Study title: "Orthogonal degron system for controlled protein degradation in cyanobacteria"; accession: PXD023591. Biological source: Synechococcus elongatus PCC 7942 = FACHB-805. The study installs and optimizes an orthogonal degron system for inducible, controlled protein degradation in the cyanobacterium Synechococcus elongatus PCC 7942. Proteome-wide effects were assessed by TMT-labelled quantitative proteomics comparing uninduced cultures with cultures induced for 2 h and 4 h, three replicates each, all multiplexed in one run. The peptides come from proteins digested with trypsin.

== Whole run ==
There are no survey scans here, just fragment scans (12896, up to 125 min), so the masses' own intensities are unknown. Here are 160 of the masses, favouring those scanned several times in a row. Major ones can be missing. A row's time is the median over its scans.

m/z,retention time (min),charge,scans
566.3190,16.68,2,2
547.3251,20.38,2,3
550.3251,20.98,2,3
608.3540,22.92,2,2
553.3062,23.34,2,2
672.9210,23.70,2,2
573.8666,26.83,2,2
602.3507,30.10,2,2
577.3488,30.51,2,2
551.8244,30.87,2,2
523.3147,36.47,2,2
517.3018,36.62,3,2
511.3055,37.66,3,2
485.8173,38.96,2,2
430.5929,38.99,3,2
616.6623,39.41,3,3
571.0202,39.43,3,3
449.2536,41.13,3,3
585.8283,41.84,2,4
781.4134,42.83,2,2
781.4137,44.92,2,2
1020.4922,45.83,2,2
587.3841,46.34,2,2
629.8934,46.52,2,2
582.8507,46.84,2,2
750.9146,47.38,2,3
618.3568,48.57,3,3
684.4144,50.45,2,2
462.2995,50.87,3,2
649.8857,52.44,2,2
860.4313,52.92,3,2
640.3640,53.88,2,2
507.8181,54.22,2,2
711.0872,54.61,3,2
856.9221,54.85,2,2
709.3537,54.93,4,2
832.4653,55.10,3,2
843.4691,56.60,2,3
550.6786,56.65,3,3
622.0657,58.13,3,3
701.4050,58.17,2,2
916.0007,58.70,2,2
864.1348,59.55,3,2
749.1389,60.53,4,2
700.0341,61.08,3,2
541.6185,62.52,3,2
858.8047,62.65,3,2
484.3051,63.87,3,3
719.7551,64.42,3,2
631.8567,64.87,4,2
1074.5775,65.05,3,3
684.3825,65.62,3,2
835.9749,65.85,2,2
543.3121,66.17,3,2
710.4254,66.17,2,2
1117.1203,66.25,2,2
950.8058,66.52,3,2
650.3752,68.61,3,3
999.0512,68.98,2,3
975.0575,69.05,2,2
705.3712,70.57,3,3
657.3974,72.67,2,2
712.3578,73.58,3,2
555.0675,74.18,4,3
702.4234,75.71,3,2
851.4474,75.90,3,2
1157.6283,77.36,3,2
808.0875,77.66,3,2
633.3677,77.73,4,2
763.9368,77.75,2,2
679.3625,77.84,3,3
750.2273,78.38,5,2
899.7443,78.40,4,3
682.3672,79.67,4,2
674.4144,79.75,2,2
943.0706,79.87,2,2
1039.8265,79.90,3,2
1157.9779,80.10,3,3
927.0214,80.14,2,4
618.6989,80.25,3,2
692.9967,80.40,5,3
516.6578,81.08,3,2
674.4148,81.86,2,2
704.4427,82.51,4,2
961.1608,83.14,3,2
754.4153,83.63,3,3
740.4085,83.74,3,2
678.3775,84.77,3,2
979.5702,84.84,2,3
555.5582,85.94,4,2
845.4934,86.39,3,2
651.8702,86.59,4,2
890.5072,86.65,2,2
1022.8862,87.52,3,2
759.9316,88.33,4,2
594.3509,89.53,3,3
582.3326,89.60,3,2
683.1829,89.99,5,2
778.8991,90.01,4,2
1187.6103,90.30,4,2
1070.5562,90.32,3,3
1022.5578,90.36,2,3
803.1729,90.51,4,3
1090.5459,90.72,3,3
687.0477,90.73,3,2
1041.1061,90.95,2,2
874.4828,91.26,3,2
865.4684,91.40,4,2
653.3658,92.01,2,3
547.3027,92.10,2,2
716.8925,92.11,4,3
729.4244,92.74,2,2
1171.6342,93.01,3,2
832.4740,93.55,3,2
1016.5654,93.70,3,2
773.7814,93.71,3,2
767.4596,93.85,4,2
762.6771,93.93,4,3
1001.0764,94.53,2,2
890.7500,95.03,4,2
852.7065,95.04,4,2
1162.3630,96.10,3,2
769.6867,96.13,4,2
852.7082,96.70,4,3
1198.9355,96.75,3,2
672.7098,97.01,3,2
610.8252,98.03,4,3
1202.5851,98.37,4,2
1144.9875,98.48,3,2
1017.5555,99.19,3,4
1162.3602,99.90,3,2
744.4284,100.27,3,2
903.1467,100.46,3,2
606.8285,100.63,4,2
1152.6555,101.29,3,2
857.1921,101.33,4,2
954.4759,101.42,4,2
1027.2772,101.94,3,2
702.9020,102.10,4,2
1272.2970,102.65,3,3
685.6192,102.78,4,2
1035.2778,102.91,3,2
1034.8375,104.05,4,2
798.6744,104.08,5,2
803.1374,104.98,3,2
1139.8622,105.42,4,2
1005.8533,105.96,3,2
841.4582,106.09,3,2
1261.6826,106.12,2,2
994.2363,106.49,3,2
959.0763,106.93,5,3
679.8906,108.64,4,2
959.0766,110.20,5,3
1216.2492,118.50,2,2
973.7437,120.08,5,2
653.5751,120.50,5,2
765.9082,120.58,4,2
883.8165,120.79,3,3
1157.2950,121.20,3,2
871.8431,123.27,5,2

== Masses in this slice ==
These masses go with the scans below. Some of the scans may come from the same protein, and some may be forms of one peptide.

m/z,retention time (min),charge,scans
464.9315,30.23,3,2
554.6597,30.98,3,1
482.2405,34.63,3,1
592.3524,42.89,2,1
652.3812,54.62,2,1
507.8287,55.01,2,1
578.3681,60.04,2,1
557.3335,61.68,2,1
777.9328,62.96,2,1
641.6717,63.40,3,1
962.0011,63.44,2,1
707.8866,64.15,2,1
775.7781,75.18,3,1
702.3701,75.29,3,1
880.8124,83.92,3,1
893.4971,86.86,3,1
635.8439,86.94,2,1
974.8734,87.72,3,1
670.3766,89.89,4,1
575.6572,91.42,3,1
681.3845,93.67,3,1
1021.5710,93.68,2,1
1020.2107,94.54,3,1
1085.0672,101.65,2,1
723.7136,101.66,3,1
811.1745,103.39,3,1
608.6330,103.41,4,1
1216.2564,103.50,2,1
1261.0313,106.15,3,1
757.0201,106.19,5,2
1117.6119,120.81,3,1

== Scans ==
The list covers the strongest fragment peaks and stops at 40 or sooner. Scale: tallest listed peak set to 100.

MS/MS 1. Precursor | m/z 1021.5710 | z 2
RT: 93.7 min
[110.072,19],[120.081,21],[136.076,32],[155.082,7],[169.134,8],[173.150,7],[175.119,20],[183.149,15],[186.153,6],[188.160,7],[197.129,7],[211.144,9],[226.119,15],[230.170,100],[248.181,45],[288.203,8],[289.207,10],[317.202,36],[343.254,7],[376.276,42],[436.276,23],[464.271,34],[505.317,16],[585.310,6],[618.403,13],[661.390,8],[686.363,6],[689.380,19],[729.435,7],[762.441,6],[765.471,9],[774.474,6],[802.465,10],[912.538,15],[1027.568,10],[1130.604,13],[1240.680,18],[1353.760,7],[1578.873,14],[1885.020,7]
Sequence: (tmt)-SFPQIGGVDFFLEK(tmt)
Estimated confidence: high
Explained peaks: 230.170 (intact tag), 376.276 (y1), 317.202 (b1), 464.271 (b2), 436.276 (a2), 120.081 (imm. F), 689.380 (b4), 1240.680 (y9), 505.317 (y2), 912.538 (y5), 226.119 (internal PQ), 1578.873 (y12), 1130.604 (b9), 618.403 (y3), 1027.568 (y6), 289.207 (a1), 802.465 (b5), 765.471 (y4), 661.390 (a4), 1353.760 (y10), 774.474 (a5)

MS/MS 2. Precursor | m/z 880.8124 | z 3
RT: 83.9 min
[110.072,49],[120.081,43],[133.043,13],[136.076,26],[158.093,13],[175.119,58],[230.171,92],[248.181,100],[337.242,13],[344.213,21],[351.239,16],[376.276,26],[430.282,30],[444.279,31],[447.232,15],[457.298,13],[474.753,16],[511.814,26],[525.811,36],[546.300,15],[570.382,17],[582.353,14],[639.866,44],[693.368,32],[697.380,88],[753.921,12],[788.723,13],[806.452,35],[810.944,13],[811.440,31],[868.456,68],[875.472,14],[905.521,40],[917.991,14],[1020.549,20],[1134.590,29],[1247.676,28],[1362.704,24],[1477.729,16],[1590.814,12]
Sequence: (tmt)-NK(tmt)WYLDDLNDVLFVQGSR
Estimated confidence: high
Explained peaks: 230.171 (intact tag), 697.380 (b7^2), 868.456 (b10^2), 175.119 (y1), 639.866 (b6^2), 120.081 (imm. F), 905.521 (y8), 525.811 (b4^2), 806.452 (y7), 693.368 (y6), 444.279 (b3^2), 1134.590 (y10), 1247.676 (y11), 136.076 (imm. Y), 1362.704 (y12), 344.213 (b1), 1020.549 (y9), 351.239 (b2^2), 1477.729 (y13), 546.300 (y5), 447.232 (y4), 582.353 (b5^2), 917.991 (b11^2), 158.093 (y1-NH3), 810.944 (b9^2), 1590.814 (y14), 753.921 (b8^2)

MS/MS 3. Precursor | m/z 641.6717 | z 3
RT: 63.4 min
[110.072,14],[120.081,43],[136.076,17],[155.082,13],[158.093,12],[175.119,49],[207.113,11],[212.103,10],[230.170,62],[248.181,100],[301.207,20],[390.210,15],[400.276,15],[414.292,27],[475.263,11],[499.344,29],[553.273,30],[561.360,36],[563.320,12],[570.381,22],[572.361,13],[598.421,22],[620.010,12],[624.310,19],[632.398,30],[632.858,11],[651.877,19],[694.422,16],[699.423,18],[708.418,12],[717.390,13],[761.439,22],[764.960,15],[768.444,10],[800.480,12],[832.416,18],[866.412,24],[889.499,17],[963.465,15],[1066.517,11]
Sequence: (tmt)-LGVAESASFDEIQATR
Estimated confidence: high
Explained peaks: 230.170 (intact tag), 175.119 (y1), 120.081 (imm. F), 499.344 (b3), 570.381 (b4), 699.423 (b5), 832.416 (y7), 400.276 (b2), 717.390 (y6), 158.093 (y1-NH3), 1066.517 (y9), 475.263 (y4), 768.444 (b6-H2O)

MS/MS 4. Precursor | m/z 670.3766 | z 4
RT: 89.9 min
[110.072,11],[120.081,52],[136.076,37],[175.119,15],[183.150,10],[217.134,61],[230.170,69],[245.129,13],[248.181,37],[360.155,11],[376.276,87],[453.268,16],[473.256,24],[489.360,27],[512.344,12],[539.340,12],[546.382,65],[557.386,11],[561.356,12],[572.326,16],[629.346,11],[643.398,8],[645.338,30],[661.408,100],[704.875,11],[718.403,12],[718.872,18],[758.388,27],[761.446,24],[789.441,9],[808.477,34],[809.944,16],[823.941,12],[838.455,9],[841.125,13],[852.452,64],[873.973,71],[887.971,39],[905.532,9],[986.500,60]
Sequence: (tmt)-GGEVGELDFRFPIGAPFNGLK(tmt)
Estimated confidence: high
Explained peaks: 376.276 (y1), 230.170 (intact tag), 546.382 (y3), 852.452 (b14^2), 217.134 (internal FP-CO), 986.500 (b8), 120.081 (imm. F), 887.971 (b15^2), 645.338 (b10^2), 758.388 (b6), 489.360 (y2), 473.256 (b3), 718.872 (b11^2), 572.326 (b4), 245.129 (internal FP), 823.941 (b13^2), 629.346 (b5), 643.398 (y4-NH3)

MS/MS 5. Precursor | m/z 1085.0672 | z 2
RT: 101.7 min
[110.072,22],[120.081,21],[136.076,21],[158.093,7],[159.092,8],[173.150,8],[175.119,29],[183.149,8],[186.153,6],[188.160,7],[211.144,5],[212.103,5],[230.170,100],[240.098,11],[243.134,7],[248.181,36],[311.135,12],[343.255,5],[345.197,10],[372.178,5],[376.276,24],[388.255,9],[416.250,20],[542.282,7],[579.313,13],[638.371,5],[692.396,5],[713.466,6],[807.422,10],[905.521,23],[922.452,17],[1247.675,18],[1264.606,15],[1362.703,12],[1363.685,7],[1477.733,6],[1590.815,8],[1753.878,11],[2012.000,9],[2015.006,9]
Against scan 2, this peptide measures about 471.30 Da lighter. Shared peaks include scan 2's y1, y8, y11, y12, y13 and y14.
Sequence: (tmt)-WYLDDLNDVLFVQGSR
Estimated confidence: high
Explained peaks: 230.170 (intact tag), 175.119 (y1), 905.521 (y8), 136.076 (imm. Y), 120.081 (imm. F), 416.250 (b1), 1247.675 (y11), 922.452 (b5), 1264.606 (b8), 579.313 (b2), 1362.703 (y12), 1753.878 (y15), 807.422 (b4), 388.255 (a1), 159.092 (imm. W), 1590.815 (y14), 1363.685 (b9), 158.093 (y1-NH3), 1477.733 (y13), 692.396 (b3)

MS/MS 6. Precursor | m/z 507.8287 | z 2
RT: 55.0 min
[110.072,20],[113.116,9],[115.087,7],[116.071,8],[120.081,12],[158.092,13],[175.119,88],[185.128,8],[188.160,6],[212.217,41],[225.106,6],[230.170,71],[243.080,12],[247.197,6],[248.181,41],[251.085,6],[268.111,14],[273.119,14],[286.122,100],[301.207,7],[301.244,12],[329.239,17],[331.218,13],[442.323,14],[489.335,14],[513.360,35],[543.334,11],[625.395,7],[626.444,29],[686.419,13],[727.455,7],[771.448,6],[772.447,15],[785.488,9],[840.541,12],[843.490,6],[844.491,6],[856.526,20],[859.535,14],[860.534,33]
Sequence: (tmt)-VLALVDR
Estimated confidence: fairly high
Explained peaks: 175.119 (y1), 230.170 (intact tag), 513.360 (b3), 626.444 (b4), 329.239 (b1), 273.119 (y2-NH3), 442.323 (b2), 158.092 (y1-NH3), 686.419 (y6), 840.541 (b6), 301.244 (a1)

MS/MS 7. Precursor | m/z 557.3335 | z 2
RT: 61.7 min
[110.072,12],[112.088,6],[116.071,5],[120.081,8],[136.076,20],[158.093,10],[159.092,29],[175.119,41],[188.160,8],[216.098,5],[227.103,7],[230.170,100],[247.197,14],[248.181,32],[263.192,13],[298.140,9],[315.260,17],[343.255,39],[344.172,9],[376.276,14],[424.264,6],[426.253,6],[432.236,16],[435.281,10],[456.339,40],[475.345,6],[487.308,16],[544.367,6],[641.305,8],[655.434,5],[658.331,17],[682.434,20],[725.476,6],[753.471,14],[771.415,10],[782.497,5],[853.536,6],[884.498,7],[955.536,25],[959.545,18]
Sequence: (tmt)-LLPEAWR
Estimated confidence: high
Explained peaks: 230.170 (intact tag), 175.119 (y1), 456.339 (b2), 343.255 (b1), 159.092 (imm. W), 682.434 (b4), 658.331 (y5), 315.260 (a1), 432.236 (y3), 753.471 (b5), 158.093 (y1-NH3), 771.415 (y6), 344.172 (y2-NH3), 298.140 (internal PEA), 641.305 (y5-NH3), 227.103 (internal PE), 112.088 (imm. R-NH3), 725.476 (a5)

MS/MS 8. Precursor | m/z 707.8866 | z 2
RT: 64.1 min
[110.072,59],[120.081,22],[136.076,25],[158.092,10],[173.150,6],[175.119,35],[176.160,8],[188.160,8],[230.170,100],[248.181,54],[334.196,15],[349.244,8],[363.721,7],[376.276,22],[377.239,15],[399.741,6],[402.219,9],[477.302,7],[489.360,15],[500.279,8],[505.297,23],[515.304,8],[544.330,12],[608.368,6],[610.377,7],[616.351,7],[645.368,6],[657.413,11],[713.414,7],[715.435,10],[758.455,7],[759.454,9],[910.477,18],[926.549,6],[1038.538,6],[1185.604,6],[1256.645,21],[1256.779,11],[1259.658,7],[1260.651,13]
Sequence: (tmt)-FQPLYQFSR
Estimated confidence: high
Explained peaks: 230.170 (intact tag), 175.119 (y1), 136.076 (imm. Y), 505.297 (b2), 120.081 (imm. F), 910.477 (y7), 377.239 (b1), 158.092 (y1-NH3), 715.435 (b4), 349.244 (a1), 477.302 (a2), 1038.538 (y8)
Likely co-fragmented peptide: (tmt)-GDLTASEDDNILVQGVSR [z=3] - 402.219 (b2), 515.304 (b3), 616.351 (b4), 645.368 (y6), 758.455 (y7)

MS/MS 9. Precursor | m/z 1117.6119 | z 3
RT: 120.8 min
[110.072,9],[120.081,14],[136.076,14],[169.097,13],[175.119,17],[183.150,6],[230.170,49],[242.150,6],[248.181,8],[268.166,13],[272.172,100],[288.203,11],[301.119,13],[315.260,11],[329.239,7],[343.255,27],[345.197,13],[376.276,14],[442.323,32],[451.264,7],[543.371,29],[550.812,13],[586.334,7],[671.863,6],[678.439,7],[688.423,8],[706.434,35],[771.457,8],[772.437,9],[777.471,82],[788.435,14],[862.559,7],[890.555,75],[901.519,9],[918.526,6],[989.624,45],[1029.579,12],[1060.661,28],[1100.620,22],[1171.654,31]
Sequence: (tmt)-QLSTELQAAPAVITAIAQTESELQALGDPR
Estimated confidence: low
Explained peaks: 272.172 (y2), 230.170 (intact tag), 1171.654 (b9), 1100.620 (b8), 175.119 (y1), 788.435 (b5), 268.166 (internal PAV), 1029.579 (b7), 901.519 (b6), 242.150 (internal ALG)

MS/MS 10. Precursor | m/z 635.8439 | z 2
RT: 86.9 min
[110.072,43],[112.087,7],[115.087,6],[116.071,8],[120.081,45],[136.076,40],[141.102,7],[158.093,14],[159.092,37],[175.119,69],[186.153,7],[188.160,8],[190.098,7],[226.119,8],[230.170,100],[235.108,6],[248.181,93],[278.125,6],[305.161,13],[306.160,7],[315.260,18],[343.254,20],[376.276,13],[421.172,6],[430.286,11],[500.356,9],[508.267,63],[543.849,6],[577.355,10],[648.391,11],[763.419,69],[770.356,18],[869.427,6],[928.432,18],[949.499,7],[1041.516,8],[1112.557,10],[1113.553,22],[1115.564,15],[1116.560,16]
Sequence: (tmt)-ISFADWFR
Estimated confidence: high
Explained peaks: 230.170 (intact tag), 763.419 (b5), 175.119 (y1), 508.267 (y3), 120.081 (imm. F), 159.092 (imm. W), 343.254 (b1), 315.260 (a1), 928.432 (y7), 158.093 (y1-NH3), 305.161 (y2-NH3), 648.391 (b4), 430.286 (b2), 577.355 (b3), 112.087 (imm. R-NH3), 949.499 (b6), 421.172 (internal SFAD), 235.108 (internal SF)

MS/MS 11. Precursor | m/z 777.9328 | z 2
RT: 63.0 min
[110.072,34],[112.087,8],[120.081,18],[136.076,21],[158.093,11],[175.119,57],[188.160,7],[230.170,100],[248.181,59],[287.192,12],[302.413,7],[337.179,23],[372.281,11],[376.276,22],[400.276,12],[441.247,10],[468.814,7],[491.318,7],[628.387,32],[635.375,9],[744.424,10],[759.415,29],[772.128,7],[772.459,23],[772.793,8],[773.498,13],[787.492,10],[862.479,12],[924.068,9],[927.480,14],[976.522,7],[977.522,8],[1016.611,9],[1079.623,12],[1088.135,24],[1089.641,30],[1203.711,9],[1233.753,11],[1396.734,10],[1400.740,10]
Sequence: (tmt)-GILDYEGAMK(tmt)
Estimated confidence: high
Explained peaks: 230.170 (intact tag), 628.387 (b4), 376.276 (y1), 136.076 (imm. Y), 927.480 (y6), 287.192 (b1), 400.276 (b2), 372.281 (a2), 635.375 (y4), 977.522 (b7)

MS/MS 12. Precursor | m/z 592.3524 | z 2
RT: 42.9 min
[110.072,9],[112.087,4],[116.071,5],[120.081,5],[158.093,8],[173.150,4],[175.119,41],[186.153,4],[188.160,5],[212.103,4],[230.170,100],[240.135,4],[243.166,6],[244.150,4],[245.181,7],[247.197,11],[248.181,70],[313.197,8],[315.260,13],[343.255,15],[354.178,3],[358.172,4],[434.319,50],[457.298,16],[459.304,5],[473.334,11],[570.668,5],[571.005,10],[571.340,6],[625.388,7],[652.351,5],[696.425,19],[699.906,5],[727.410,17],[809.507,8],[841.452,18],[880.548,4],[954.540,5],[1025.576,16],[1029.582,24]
Sequence: (tmt)-INPAAIAER
Estimated confidence: high
Explained peaks: 230.170 (intact tag), 175.119 (y1), 696.425 (b5), 841.452 (y8), 727.410 (y7), 457.298 (b2), 343.255 (b1), 315.260 (a1), 809.507 (b6), 158.093 (y1-NH3), 625.388 (b4), 880.548 (b7), 240.135 (internal PAA), 358.172 (y3-NH3), 112.087 (imm. R-NH3), 354.178 (internal NPAA)

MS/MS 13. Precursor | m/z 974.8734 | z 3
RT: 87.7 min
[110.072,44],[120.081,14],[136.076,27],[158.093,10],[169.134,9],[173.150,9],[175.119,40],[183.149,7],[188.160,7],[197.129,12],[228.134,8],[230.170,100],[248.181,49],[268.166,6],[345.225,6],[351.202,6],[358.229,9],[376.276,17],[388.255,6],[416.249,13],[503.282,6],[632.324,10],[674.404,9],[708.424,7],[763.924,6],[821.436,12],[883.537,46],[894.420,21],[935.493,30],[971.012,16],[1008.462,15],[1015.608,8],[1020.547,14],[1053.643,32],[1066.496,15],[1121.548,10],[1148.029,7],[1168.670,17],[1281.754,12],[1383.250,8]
Sequence: (tmt)-WSEFDNIYK(tmt)LDAVPVATVQLR
Estimated confidence: high
Explained peaks: 230.170 (intact tag), 883.537 (y8), 175.119 (y1), 1053.643 (y10), 935.493 (b11^2), 136.076 (imm. Y), 894.420 (b5), 1168.670 (y11), 971.012 (b12^2), 1008.462 (b6), 120.081 (imm. F), 1020.547 (b13^2), 416.249 (b1), 1281.754 (y12), 821.436 (b9^2), 197.129 (internal VP), 632.324 (b3), 158.093 (y1-NH3), 1121.548 (b7), 169.134 (internal VP-CO), 228.134 (internal NI), 503.282 (b2), 388.255 (a1), 268.166 (internal AVP)

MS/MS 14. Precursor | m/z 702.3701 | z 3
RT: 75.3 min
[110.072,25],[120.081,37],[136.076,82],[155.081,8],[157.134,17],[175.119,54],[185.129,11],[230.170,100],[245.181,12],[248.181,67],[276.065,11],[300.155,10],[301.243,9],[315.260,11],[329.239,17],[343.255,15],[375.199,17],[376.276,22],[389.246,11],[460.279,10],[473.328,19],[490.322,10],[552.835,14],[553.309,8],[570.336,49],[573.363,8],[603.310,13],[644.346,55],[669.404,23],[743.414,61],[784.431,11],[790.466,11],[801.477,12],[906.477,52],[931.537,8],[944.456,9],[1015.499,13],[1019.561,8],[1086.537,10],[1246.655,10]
Sequence: (tmt)-VEADVYLAAC(cam)DVPGIQR
Estimated confidence: high
Explained peaks: 230.170 (intact tag), 136.076 (imm. Y), 743.414 (b5), 644.346 (b4), 175.119 (y1), 906.477 (b6), 570.336 (y5), 669.404 (y6), 157.134 (internal LA-CO), 329.239 (b1), 1015.499 (y9), 276.065 (internal C(cam)D), 185.129 (internal LA), 784.431 (y7), 1086.537 (y10), 944.456 (y8), 301.243 (a1), 155.081 (internal PG), 1019.561 (b7), 553.309 (y5-NH3)

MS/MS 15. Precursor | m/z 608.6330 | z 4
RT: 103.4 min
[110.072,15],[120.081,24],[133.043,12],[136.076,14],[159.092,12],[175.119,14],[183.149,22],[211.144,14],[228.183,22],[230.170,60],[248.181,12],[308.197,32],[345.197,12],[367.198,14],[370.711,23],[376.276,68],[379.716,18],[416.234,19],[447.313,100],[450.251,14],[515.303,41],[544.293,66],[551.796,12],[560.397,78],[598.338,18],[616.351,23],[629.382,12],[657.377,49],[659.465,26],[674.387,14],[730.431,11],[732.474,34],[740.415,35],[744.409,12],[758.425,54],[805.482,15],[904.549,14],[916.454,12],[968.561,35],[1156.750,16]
Sequence: (tmt)-GEQLTPLPPLPSLSLVLAK(tmt)
Estimated confidence: high
Explained peaks: 447.313 (y2), 560.397 (y3), 376.276 (y1), 544.293 (b3), 230.170 (intact tag), 758.425 (b5), 657.377 (b4), 968.561 (b7), 740.415 (b5-H2O), 732.474 (y12^2), 308.197 (internal PLP), 659.465 (y4), 183.149 (internal PL-CO), 416.234 (b2), 1156.750 (y9), 211.144 (internal PL), 629.382 (a4), 730.431 (a5)

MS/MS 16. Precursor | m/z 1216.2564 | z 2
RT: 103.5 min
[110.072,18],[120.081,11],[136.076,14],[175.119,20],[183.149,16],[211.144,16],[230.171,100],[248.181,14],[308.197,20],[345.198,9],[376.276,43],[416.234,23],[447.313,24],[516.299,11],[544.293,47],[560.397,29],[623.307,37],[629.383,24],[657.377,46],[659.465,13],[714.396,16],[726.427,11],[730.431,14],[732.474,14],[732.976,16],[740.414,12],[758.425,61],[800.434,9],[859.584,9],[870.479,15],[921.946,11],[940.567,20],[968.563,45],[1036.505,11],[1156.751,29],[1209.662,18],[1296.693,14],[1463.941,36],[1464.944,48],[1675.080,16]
The same neutral mass as scan 15, at another charge and at about the same time. The peaks in common include that scan's b5, b7, y1, y2, y3, y4, y9 and y12^2.
Sequence: (tmt)-GEQLTPLPPLPSLSLVLAK(tmt)
Estimated confidence: high
Explained peaks: 230.171 (intact tag), 758.425 (b5), 1464.944 (y12 iso1), 544.293 (b3), 657.377 (b4), 968.563 (b7), 376.276 (y1), 1463.941 (y12), 1156.751 (y9), 560.397 (y3), 447.313 (y2), 629.383 (a4), 416.234 (b2), 308.197 (internal PLP), 940.567 (a7), 732.976 (y12^2 iso1), 183.149 (internal PL-CO), 211.144 (internal PL), 732.474 (y12^2), 730.431 (a5), 659.465 (y4), 740.414 (b5-H2O), 516.299 (a3), 859.584 (y6)

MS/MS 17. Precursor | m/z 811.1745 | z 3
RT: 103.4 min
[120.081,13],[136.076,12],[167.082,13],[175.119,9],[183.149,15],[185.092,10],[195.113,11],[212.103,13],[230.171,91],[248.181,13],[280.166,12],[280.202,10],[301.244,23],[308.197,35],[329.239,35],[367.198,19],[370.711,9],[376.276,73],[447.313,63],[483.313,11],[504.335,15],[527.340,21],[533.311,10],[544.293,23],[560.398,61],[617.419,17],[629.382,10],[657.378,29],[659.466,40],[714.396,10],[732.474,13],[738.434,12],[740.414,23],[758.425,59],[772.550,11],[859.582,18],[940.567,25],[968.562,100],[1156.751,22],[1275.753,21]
The same neutral mass as scan 15, at another charge and at about the same time. The peaks in common include that scan's b5, b7, y1, y2, y3, y4, y9 and y12^2.
Sequence: (tmt)-GEQLTPLPPLPSLSLVLAK(tmt)
Estimated confidence: high
Explained peaks: 968.562 (b7), 230.171 (intact tag), 376.276 (y1), 447.313 (y2), 560.398 (y3), 758.425 (b5), 659.466 (y4), 308.197 (internal PLP), 657.378 (b4), 940.567 (a7), 544.293 (b3), 740.414 (b5-H2O), 1156.751 (y9), 1275.753 (b10), 859.582 (y6), 732.474 (y12^2), 167.082 (internal PS-H2O), 195.113 (internal PP), 772.550 (y5), 185.092 (internal PS), 629.382 (a4)

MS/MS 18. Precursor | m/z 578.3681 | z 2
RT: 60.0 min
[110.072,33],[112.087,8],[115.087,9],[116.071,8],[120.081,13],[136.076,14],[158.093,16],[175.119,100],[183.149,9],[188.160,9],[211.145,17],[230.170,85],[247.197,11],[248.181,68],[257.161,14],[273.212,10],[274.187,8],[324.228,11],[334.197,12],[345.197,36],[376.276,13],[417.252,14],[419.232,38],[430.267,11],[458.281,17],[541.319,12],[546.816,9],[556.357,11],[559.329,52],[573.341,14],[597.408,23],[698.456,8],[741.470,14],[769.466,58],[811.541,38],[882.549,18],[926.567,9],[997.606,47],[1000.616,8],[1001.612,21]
Sequence: (tmt)-DLTPLIVR
Estimated confidence: high
Explained peaks: 175.119 (y1), 230.170 (intact tag), 769.466 (b5), 559.329 (b3), 811.541 (y7), 345.197 (b1), 597.408 (y5), 882.549 (b6), 458.281 (b2), 211.145 (internal PL), 158.093 (y1-NH3), 741.470 (a5), 257.161 (y2-NH3), 541.319 (b3-H2O), 324.228 (internal PLI), 183.149 (internal PL-CO), 698.456 (y6), 274.187 (y2), 112.087 (imm. R-NH3)

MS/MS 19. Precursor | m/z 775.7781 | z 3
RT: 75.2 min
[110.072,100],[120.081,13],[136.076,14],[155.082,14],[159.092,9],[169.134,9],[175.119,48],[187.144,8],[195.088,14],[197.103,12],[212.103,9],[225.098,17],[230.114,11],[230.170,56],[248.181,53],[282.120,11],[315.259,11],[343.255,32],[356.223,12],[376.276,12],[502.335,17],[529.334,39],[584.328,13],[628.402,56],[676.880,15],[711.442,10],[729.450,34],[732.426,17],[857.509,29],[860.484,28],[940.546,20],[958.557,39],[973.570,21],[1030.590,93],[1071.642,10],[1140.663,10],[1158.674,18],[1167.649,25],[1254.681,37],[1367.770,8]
Sequence: (tmt)-LWVTQTISHGIQTETLLR
Estimated confidence: high
Explained peaks: 110.072 (imm. H), 1030.590 (y9), 628.402 (b3), 230.170 (intact tag), 175.119 (y1), 958.557 (b6), 529.334 (b2), 1254.681 (y11), 729.450 (b4), 343.255 (b1), 857.509 (b5), 860.484 (y7), 1167.649 (y10), 973.570 (y8), 940.546 (b6-H2O), 1158.674 (b8), 225.098 (internal SH), 502.335 (y4), 732.426 (y6), 676.880 (b10^2), 195.088 (internal HG), 584.328 (y10^2), 197.103 (internal SH-CO), 282.120 (internal SHG), 315.259 (a1), 230.114 (internal TQ), 711.442 (b4-H2O), 1140.663 (b8-H2O), 1071.642 (b7), 159.092 (imm. W), 212.103 (internal TQ-H2O), 1367.770 (y12)

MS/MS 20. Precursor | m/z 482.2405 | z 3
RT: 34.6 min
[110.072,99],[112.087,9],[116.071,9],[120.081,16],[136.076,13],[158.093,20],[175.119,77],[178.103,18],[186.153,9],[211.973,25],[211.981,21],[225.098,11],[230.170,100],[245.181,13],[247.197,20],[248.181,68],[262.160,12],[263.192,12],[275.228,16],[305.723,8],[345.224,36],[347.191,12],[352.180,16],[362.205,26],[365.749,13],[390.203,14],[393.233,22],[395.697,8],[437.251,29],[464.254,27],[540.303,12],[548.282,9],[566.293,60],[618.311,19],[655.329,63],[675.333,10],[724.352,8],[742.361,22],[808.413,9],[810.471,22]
Sequence: (tmt)-YFDSHEYVR
Estimated confidence: high
Explained peaks: 230.170 (intact tag), 110.072 (imm. H), 175.119 (y1), 655.329 (b3), 566.293 (y4), 437.251 (y3), 393.233 (b1), 742.361 (b4), 158.093 (y1-NH3), 120.081 (imm. F), 352.180 (y5^2), 136.076 (imm. Y), 540.303 (b2), 225.098 (internal SH), 548.282 (y4-H2O), 112.087 (imm. R-NH3), 724.352 (b4-H2O), 395.697 (y6^2)

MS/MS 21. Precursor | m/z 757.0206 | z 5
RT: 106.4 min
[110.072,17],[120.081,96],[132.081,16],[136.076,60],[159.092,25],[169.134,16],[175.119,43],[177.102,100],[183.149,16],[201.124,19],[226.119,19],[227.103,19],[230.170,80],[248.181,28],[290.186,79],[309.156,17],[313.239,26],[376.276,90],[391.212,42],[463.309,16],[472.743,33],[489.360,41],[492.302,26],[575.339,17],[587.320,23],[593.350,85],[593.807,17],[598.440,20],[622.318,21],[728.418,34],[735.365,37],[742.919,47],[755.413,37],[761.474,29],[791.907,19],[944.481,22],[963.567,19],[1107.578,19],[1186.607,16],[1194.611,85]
Sequence: (tmt)-GHGTQAYIEGPELPAGTAIAVLEDVVTTGGSALK(tmt)
Estimated confidence: fairly high
Explained peaks: 376.276 (y1), 230.170 (intact tag), 136.076 (imm. Y), 391.212 (b6^2), 489.360 (y2), 735.365 (b12^2), 472.743 (b7^2), 761.474 (y6), 944.481 (b7), 622.318 (b10^2), 226.119 (internal PAG), 963.567 (y8), 791.907 (b13^2), 110.072 (imm. H), 593.807 (b9^2), 1186.607 (b9)

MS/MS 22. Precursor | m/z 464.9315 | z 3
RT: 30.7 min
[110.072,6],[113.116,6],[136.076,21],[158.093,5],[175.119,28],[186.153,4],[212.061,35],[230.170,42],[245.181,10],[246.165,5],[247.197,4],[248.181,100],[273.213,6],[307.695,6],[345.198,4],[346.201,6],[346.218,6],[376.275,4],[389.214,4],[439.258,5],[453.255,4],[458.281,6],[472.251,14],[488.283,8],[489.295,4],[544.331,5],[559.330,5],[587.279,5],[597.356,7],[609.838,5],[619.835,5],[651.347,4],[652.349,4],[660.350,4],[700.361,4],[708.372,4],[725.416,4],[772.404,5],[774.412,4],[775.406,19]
Sequence: (tmt)-LRDAGYVVDR
Estimated confidence: high
Explained peaks: 230.170 (intact tag), 175.119 (y1), 136.076 (imm. Y), 488.283 (y4), 597.356 (b3-NH3), 307.695 (b3^2), 609.838 (b9^2), 158.093 (y1-NH3), 453.255 (b6^2), 389.214 (y3), 725.416 (b5-NH3), 651.347 (y5), 708.372 (y6)

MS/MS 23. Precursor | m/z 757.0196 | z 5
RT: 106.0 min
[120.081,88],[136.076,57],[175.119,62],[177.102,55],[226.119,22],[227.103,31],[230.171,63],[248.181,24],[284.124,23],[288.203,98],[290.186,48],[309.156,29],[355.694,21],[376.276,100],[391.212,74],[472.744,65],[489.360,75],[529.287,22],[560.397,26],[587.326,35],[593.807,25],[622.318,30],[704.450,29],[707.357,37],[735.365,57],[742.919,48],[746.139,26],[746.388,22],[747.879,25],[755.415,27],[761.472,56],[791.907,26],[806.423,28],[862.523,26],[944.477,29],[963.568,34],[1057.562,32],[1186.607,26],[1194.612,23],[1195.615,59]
The same precursor as scan 21 and at about the same time. The peaks in common include scan 21's b9^2, b10^2, b12^2, b13^2, y1, y2, y6 and y8.
Sequence: (tmt)-GHGTQAYIEGPELPAGTAIAVLEDVVTTGGSALK(tmt)
Estimated confidence: fairly high
Explained peaks: 376.276 (y1), 489.360 (y2), 391.212 (b6^2), 472.744 (b7^2), 230.171 (intact tag), 136.076 (imm. Y), 735.365 (b12^2), 761.472 (y6), 963.568 (y8), 1057.562 (b8), 227.103 (internal PE), 622.318 (b10^2), 944.477 (b7), 704.450 (y5), 791.907 (b13^2), 862.523 (y7), 1186.607 (b9), 560.397 (y3), 593.807 (b9^2), 284.124 (internal EGP), 529.287 (b8^2), 226.119 (internal PAG), 355.694 (b5^2)

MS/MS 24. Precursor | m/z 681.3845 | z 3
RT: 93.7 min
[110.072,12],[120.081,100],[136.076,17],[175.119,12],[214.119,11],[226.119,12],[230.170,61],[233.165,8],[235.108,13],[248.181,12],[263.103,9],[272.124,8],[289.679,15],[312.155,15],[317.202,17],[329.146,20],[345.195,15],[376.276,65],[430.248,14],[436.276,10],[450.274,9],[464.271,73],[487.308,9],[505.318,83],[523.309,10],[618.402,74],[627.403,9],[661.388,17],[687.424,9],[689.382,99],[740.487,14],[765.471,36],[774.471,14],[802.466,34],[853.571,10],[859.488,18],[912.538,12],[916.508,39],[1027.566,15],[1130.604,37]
Same neutral mass as scan 1, at another charge and at about the same time. Shared peaks include that scan's b5, b9, y1, y2, y3, y4, y5 and y6.
Sequence: (tmt)-SFPQIGGVDFFLEK(tmt)
Estimated confidence: high
Explained peaks: 120.081 (imm. F), 689.382 (b4), 505.318 (y2), 618.402 (y3), 464.271 (b2), 376.276 (y1), 230.170 (intact tag), 916.508 (b7), 1130.604 (b9), 765.471 (y4), 802.466 (b5), 329.146 (internal GGVD), 859.488 (b6), 317.202 (b1), 661.388 (a4), 1027.566 (y6), 774.471 (a5), 235.108 (internal DF-CO), 226.119 (internal PQ), 912.538 (y5), 214.119 (internal GGV), 436.276 (a2), 487.308 (y2-H2O), 263.103 (internal DF), 272.124 (internal GVD)

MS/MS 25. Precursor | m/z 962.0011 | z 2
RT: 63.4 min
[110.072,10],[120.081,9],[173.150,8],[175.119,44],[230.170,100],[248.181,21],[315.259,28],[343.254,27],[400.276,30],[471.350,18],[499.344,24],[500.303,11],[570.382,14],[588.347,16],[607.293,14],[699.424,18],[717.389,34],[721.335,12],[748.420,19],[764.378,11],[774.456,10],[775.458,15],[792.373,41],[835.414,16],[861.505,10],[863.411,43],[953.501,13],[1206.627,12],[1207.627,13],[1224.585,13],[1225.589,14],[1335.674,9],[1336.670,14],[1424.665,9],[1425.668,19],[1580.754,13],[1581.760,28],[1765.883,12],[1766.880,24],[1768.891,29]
Same neutral mass as scan 3, in a different charge state and at about the same time. The peaks in common include that scan's b2, b3, b4, b5, y1 and y6.
Sequence: (tmt)-LGVAESASFDEIQATR
Estimated confidence: high
Explained peaks: 230.170 (intact tag), 175.119 (y1), 717.389 (y6), 400.276 (b2), 315.259 (a1), 343.254 (b1), 499.344 (b3), 471.350 (a3), 699.424 (b5), 588.347 (y5), 1225.589 (y11 iso1), 1336.670 (b11 iso1), 570.382 (b4), 1207.627 (b10 iso1), 1580.754 (y15), 1224.585 (y11), 1206.627 (b10), 120.081 (imm. F), 1335.674 (b11), 1424.665 (y13)

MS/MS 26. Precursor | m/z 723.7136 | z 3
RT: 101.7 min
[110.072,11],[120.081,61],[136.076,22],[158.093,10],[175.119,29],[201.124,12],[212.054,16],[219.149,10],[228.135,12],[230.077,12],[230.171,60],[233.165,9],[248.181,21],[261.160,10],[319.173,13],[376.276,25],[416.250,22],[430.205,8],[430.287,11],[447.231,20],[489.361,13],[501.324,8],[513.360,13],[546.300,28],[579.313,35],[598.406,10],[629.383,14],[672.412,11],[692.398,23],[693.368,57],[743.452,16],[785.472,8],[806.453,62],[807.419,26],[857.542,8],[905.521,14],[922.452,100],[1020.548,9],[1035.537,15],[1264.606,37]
Same neutral mass as scan 5, at another charge and at about the same time. Shared peaks include that scan's b1, b2, b3, b4, b5, b8, y1 and y8.
Sequence: (tmt)-WYLDDLNDVLFVQGSR
Estimated confidence: high
Explained peaks: 922.452 (b5), 806.453 (y7), 120.081 (imm. F), 230.171 (intact tag), 693.368 (y6), 1264.606 (b8), 579.313 (b2), 175.119 (y1), 546.300 (y5), 807.419 (b4), 692.398 (b3), 136.076 (imm. Y), 416.250 (b1), 447.231 (y4), 1035.537 (b6), 905.521 (y8), 319.173 (y3), 230.077 (internal ND), 228.135 (internal LN), 158.093 (y1-NH3), 261.160 (internal LF), 233.165 (internal LF-CO), 1020.548 (y9), 430.205 (y4-NH3)

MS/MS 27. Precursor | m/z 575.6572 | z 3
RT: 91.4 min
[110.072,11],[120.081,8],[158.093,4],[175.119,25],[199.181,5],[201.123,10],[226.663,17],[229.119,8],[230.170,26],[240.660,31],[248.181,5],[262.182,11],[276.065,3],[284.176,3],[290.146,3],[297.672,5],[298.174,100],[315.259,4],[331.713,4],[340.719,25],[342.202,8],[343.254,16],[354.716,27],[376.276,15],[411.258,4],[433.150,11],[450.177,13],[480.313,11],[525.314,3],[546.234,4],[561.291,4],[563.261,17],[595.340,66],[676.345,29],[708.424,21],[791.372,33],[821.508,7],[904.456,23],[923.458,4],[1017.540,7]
Sequence: (tmt)-LHDLLLDLLC(cam)DR
Estimated confidence: high
Explained peaks: 298.174 (b3^2), 595.340 (b3), 791.372 (y6), 240.660 (b2^2), 676.345 (y5), 354.716 (b4^2), 230.170 (intact tag), 175.119 (y1), 904.456 (y7), 708.424 (b4), 563.261 (y4), 343.254 (b1), 450.177 (y3), 480.313 (b2), 433.150 (y3-NH3), 110.072 (imm. H), 201.123 (internal DL-CO), 229.119 (internal DL), 342.202 (internal DLL), 1017.540 (y8), 821.508 (b5), 315.259 (a1), 411.258 (b5^2), 546.234 (y4-NH3), 158.093 (y1-NH3), 290.146 (y2), 276.065 (internal C(cam)D), 525.314 (b7^2)

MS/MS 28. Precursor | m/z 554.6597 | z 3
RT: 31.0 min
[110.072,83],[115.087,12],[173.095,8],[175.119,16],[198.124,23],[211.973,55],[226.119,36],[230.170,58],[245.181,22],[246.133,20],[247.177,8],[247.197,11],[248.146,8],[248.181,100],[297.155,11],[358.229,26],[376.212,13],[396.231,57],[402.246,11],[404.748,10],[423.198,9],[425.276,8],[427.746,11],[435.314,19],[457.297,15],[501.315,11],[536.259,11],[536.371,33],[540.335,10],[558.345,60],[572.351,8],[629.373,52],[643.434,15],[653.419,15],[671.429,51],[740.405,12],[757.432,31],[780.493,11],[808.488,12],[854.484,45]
Sequence: (tmt)-QVTLHPQGAVAVGR
Estimated confidence: high
Explained peaks: 110.072 (imm. H), 558.345 (b3), 230.170 (intact tag), 396.231 (b5-NH3^2), 629.373 (y7), 671.429 (b4), 854.484 (y9), 226.119 (internal PQ), 757.432 (y8), 358.229 (b1), 198.124 (internal PQ-CO), 175.119 (y1), 643.434 (a4), 653.419 (b4-H2O), 457.297 (b2), 740.405 (y8-NH3), 808.488 (b5), 427.746 (y9^2), 501.315 (y5), 402.246 (y4), 780.493 (a5), 404.748 (b5^2), 540.335 (b3-H2O), 572.351 (y6)

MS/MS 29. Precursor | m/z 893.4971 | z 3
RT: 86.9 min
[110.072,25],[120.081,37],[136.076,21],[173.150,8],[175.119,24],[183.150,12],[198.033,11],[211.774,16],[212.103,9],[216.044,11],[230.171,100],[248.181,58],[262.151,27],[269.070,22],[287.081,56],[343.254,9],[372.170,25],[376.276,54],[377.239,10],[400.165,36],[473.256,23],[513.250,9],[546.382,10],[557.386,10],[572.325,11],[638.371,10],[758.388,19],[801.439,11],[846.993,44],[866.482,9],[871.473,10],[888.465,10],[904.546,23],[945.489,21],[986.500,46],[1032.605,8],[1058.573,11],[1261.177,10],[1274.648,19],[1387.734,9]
Same neutral mass as scan 4, at another charge, but 3 min earlier. Shared peaks include that scan's b3, b4, b6, b8, y1 and y3.
Sequence: (tmt)-GGEVGELDFRFPIGAPFNGLK(tmt)
Estimated confidence: fairly high
Explained peaks: 230.171 (intact tag), 376.276 (y1), 986.500 (b8), 846.993 (y13^2), 120.081 (imm. F), 473.256 (b3), 904.546 (y6), 758.388 (b6), 572.325 (b4), 546.382 (y3), 871.473 (b7), 1032.605 (y8)

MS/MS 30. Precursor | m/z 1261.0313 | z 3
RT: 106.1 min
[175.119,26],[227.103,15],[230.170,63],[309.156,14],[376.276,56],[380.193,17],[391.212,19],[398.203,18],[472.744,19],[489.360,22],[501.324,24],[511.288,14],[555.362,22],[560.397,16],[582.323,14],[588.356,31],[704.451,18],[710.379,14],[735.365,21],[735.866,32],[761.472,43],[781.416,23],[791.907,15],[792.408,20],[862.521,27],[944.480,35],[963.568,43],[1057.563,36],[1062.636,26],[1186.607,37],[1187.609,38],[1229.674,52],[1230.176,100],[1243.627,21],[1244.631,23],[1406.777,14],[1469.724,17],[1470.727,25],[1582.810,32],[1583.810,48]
Same neutral mass as scan 21, in a different charge state and at about the same time. Recurring here: scan 21's b7^2, b9, b12^2, b13^2, y1, y2, y6 and y8.
Sequence: (tmt)-GHGTQAYIEGPELPAGTAIAVLEDVVTTGGSALK(tmt)
Estimated confidence: fairly high
Explained peaks: 230.170 (intact tag), 376.276 (y1), 1583.810 (b13 iso1), 963.568 (y8), 761.472 (y6), 1187.609 (b9 iso1), 1186.607 (b9), 1057.563 (b8), 944.480 (b7), 1582.810 (b13), 735.866 (b12^2 iso1), 862.521 (y7), 1062.636 (y9), 1470.727 (b12 iso1), 781.416 (b6), 1244.631 (b10 iso1), 489.360 (y2), 1243.627 (b10), 735.365 (b12^2), 792.408 (b13^2 iso1), 472.744 (b7^2), 391.212 (b6^2), 704.451 (y5), 398.203 (internal PAGTA), 1469.724 (b12), 560.397 (y3), 791.907 (b13^2), 227.103 (internal PE), 511.288 (internal PAGTAI), 582.323 (b4), 710.379 (b5)

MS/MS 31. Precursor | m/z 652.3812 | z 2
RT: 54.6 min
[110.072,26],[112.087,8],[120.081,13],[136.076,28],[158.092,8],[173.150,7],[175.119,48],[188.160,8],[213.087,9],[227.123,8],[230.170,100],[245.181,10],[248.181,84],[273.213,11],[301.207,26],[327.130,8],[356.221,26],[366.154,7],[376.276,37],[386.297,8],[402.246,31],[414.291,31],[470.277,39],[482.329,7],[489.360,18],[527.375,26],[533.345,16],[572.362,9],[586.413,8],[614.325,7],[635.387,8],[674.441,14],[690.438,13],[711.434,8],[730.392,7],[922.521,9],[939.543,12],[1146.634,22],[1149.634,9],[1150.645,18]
Sequence: (tmt)-ALIYPDNLR
Estimated confidence: high
Explained peaks: 230.170 (intact tag), 175.119 (y1), 402.246 (y3), 414.291 (b2), 136.076 (imm. Y), 527.375 (b3), 301.207 (b1), 690.438 (b4), 273.213 (a1), 327.130 (internal PDN), 112.087 (imm. R-NH3), 386.297 (a2), 158.092 (y1-NH3), 614.325 (y5)

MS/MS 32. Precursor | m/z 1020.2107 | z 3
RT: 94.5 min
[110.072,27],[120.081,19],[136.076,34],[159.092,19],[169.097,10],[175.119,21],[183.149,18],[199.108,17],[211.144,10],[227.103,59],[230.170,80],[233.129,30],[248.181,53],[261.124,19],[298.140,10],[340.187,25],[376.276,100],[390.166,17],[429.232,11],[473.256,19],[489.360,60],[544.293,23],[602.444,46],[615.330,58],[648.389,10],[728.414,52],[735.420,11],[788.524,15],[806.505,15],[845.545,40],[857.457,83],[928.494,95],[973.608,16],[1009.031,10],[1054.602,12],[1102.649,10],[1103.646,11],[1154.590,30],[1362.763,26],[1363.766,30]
Sequence: (tmt)-NEAALEAPEILNSDPYEQGWLLK(tmt)
Estimated confidence: high
Explained peaks: 376.276 (y1), 928.494 (b7), 857.457 (b6), 230.170 (intact tag), 489.360 (y2), 227.103 (internal PE), 615.330 (b4), 728.414 (b5), 602.444 (y3), 845.545 (y5), 136.076 (imm. Y), 1363.766 (y9 iso1), 233.129 (internal PY-CO), 1154.590 (b9), 1362.763 (y9), 340.187 (internal PEI), 544.293 (b3), 473.256 (b2), 261.124 (internal PY), 159.092 (imm. W), 390.166 (internal PYE), 199.108 (internal PE-CO), 973.608 (y6), 788.524 (y4), 1103.646 (y7 iso1), 298.140 (internal EAP), 169.097 (internal AP), 1102.649 (y7), 1009.031 (y15-NH3^2)

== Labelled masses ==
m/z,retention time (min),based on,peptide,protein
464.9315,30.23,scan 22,(tmt)-LRDAGYVVDR,pyrE
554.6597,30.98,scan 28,(tmt)-QVTLHPQGAVAVGR,pyrE
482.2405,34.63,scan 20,(tmt)-YFDSHEYVR,gcvH
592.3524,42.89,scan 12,(tmt)-INPAAIAER,"Proton-translocating NADH-quinone oxidoreductase, chain L (Q31LR2)"
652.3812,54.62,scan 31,(tmt)-ALIYPDNLR,gcvH
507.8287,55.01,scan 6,(tmt)-VLALVDR,pyrE
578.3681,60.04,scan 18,(tmt)-DLTPLIVR,pyrE
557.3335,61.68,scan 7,(tmt)-LLPEAWR,zds
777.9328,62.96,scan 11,(tmt)-GILDYEGAMK(tmt),zds
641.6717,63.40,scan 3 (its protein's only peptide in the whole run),(tmt)-LGVAESASFDEIQATR,Molecular chaperone DnaJ (Q31QS9) (rests on one peptide)
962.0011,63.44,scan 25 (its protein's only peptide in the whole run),(tmt)-LGVAESASFDEIQATR,Molecular chaperone DnaJ (Q31QS9) (rests on one peptide)
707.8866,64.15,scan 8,(tmt)-FQPLYQFSR,"Proton-translocating NADH-quinone oxidoreductase, chain L (Q31LR2)"
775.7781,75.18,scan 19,(tmt)-LWVTQTISHGIQTETLLR,ispE
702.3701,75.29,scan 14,(tmt)-VEADVYLAAC(cam)DVPGIQR,zds
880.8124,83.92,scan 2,(tmt)-NK(tmt)WYLDDLNDVLFVQGSR,"Proton-translocating NADH-quinone oxidoreductase, chain L (Q31LR2)"
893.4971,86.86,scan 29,(tmt)-GGEVGELDFRFPIGAPFNGLK(tmt),zds
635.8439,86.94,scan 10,(tmt)-ISFADWFR,zds
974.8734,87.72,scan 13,(tmt)-WSEFDNIYK(tmt)LDAVPVATVQLR,zds
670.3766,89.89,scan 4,(tmt)-GGEVGELDFRFPIGAPFNGLK(tmt),zds
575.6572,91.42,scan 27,(tmt)-LHDLLLDLLC(cam)DR,pyrE
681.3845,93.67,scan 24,(tmt)-SFPQIGGVDFFLEK(tmt),ispE
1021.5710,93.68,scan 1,(tmt)-SFPQIGGVDFFLEK(tmt),ispE
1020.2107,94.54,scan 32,(tmt)-NEAALEAPEILNSDPYEQGWLLK(tmt),gcvH
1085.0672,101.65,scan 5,(tmt)-WYLDDLNDVLFVQGSR,"Proton-translocating NADH-quinone oxidoreductase, chain L (Q31LR2)"
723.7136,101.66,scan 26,(tmt)-WYLDDLNDVLFVQGSR,"Proton-translocating NADH-quinone oxidoreductase, chain L (Q31LR2)"
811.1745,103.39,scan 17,(tmt)-GEQLTPLPPLPSLSLVLAK(tmt),ispE
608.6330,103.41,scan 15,(tmt)-GEQLTPLPPLPSLSLVLAK(tmt),ispE
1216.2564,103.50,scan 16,(tmt)-GEQLTPLPPLPSLSLVLAK(tmt),ispE
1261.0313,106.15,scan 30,(tmt)-GHGTQAYIEGPELPAGTAIAVLEDVVTTGGSALK(tmt),pyrE
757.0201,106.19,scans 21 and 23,(tmt)-GHGTQAYIEGPELPAGTAIAVLEDVVTTGGSALK(tmt),pyrE
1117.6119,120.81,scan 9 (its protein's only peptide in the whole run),(tmt)-QLSTELQAAPAVITAIAQTESELQALGDPR (uncertain),"Nuclease SbcCD subunit C (Q31LN0), if the peptide is right (rests on one peptide)"

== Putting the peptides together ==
- Scans 1, 15, 16, 17, 19 and 24: 3 peptides of 4-diphosphocytidyl-2-C-methyl-D-erythritol kinase (ispE, Q31RH7). These scans cover residues 79-92, 153-171 and 297-314 of its 314 residues.
- Scans 2, 5, 8, 12 and 26: 4 peptides of Proton-translocating NADH-quinone oxidoreductase, chain L (Synpcc7942_1977, Q31LR2). These scans cover residues 569-604 of its 665 residues.
- Scans 4, 7, 10, 11, 13, 14 and 29: 6 peptides of Probable zeta-carotene desaturase (zds, Q31N27). These scans cover residues 90-110, 138-147, 155-162, 271-294 and 296-316 of its 481 residues.
- Scans 6, 18, 21, 22, 23, 27, 28 and 30: 6 peptides of Orotate phosphoribosyltransferase (pyrE, Q31JZ7). These scans cover residues 18-29, 52-65, 102-109, 114-147 and 152-168 of its 202 residues.
- Scans 20, 31 and 32: 3 peptides of Glycine cleavage system H protein (gcvH, Q31LJ3). These scans cover residues 2-19 and 82-104 of its 129 residues.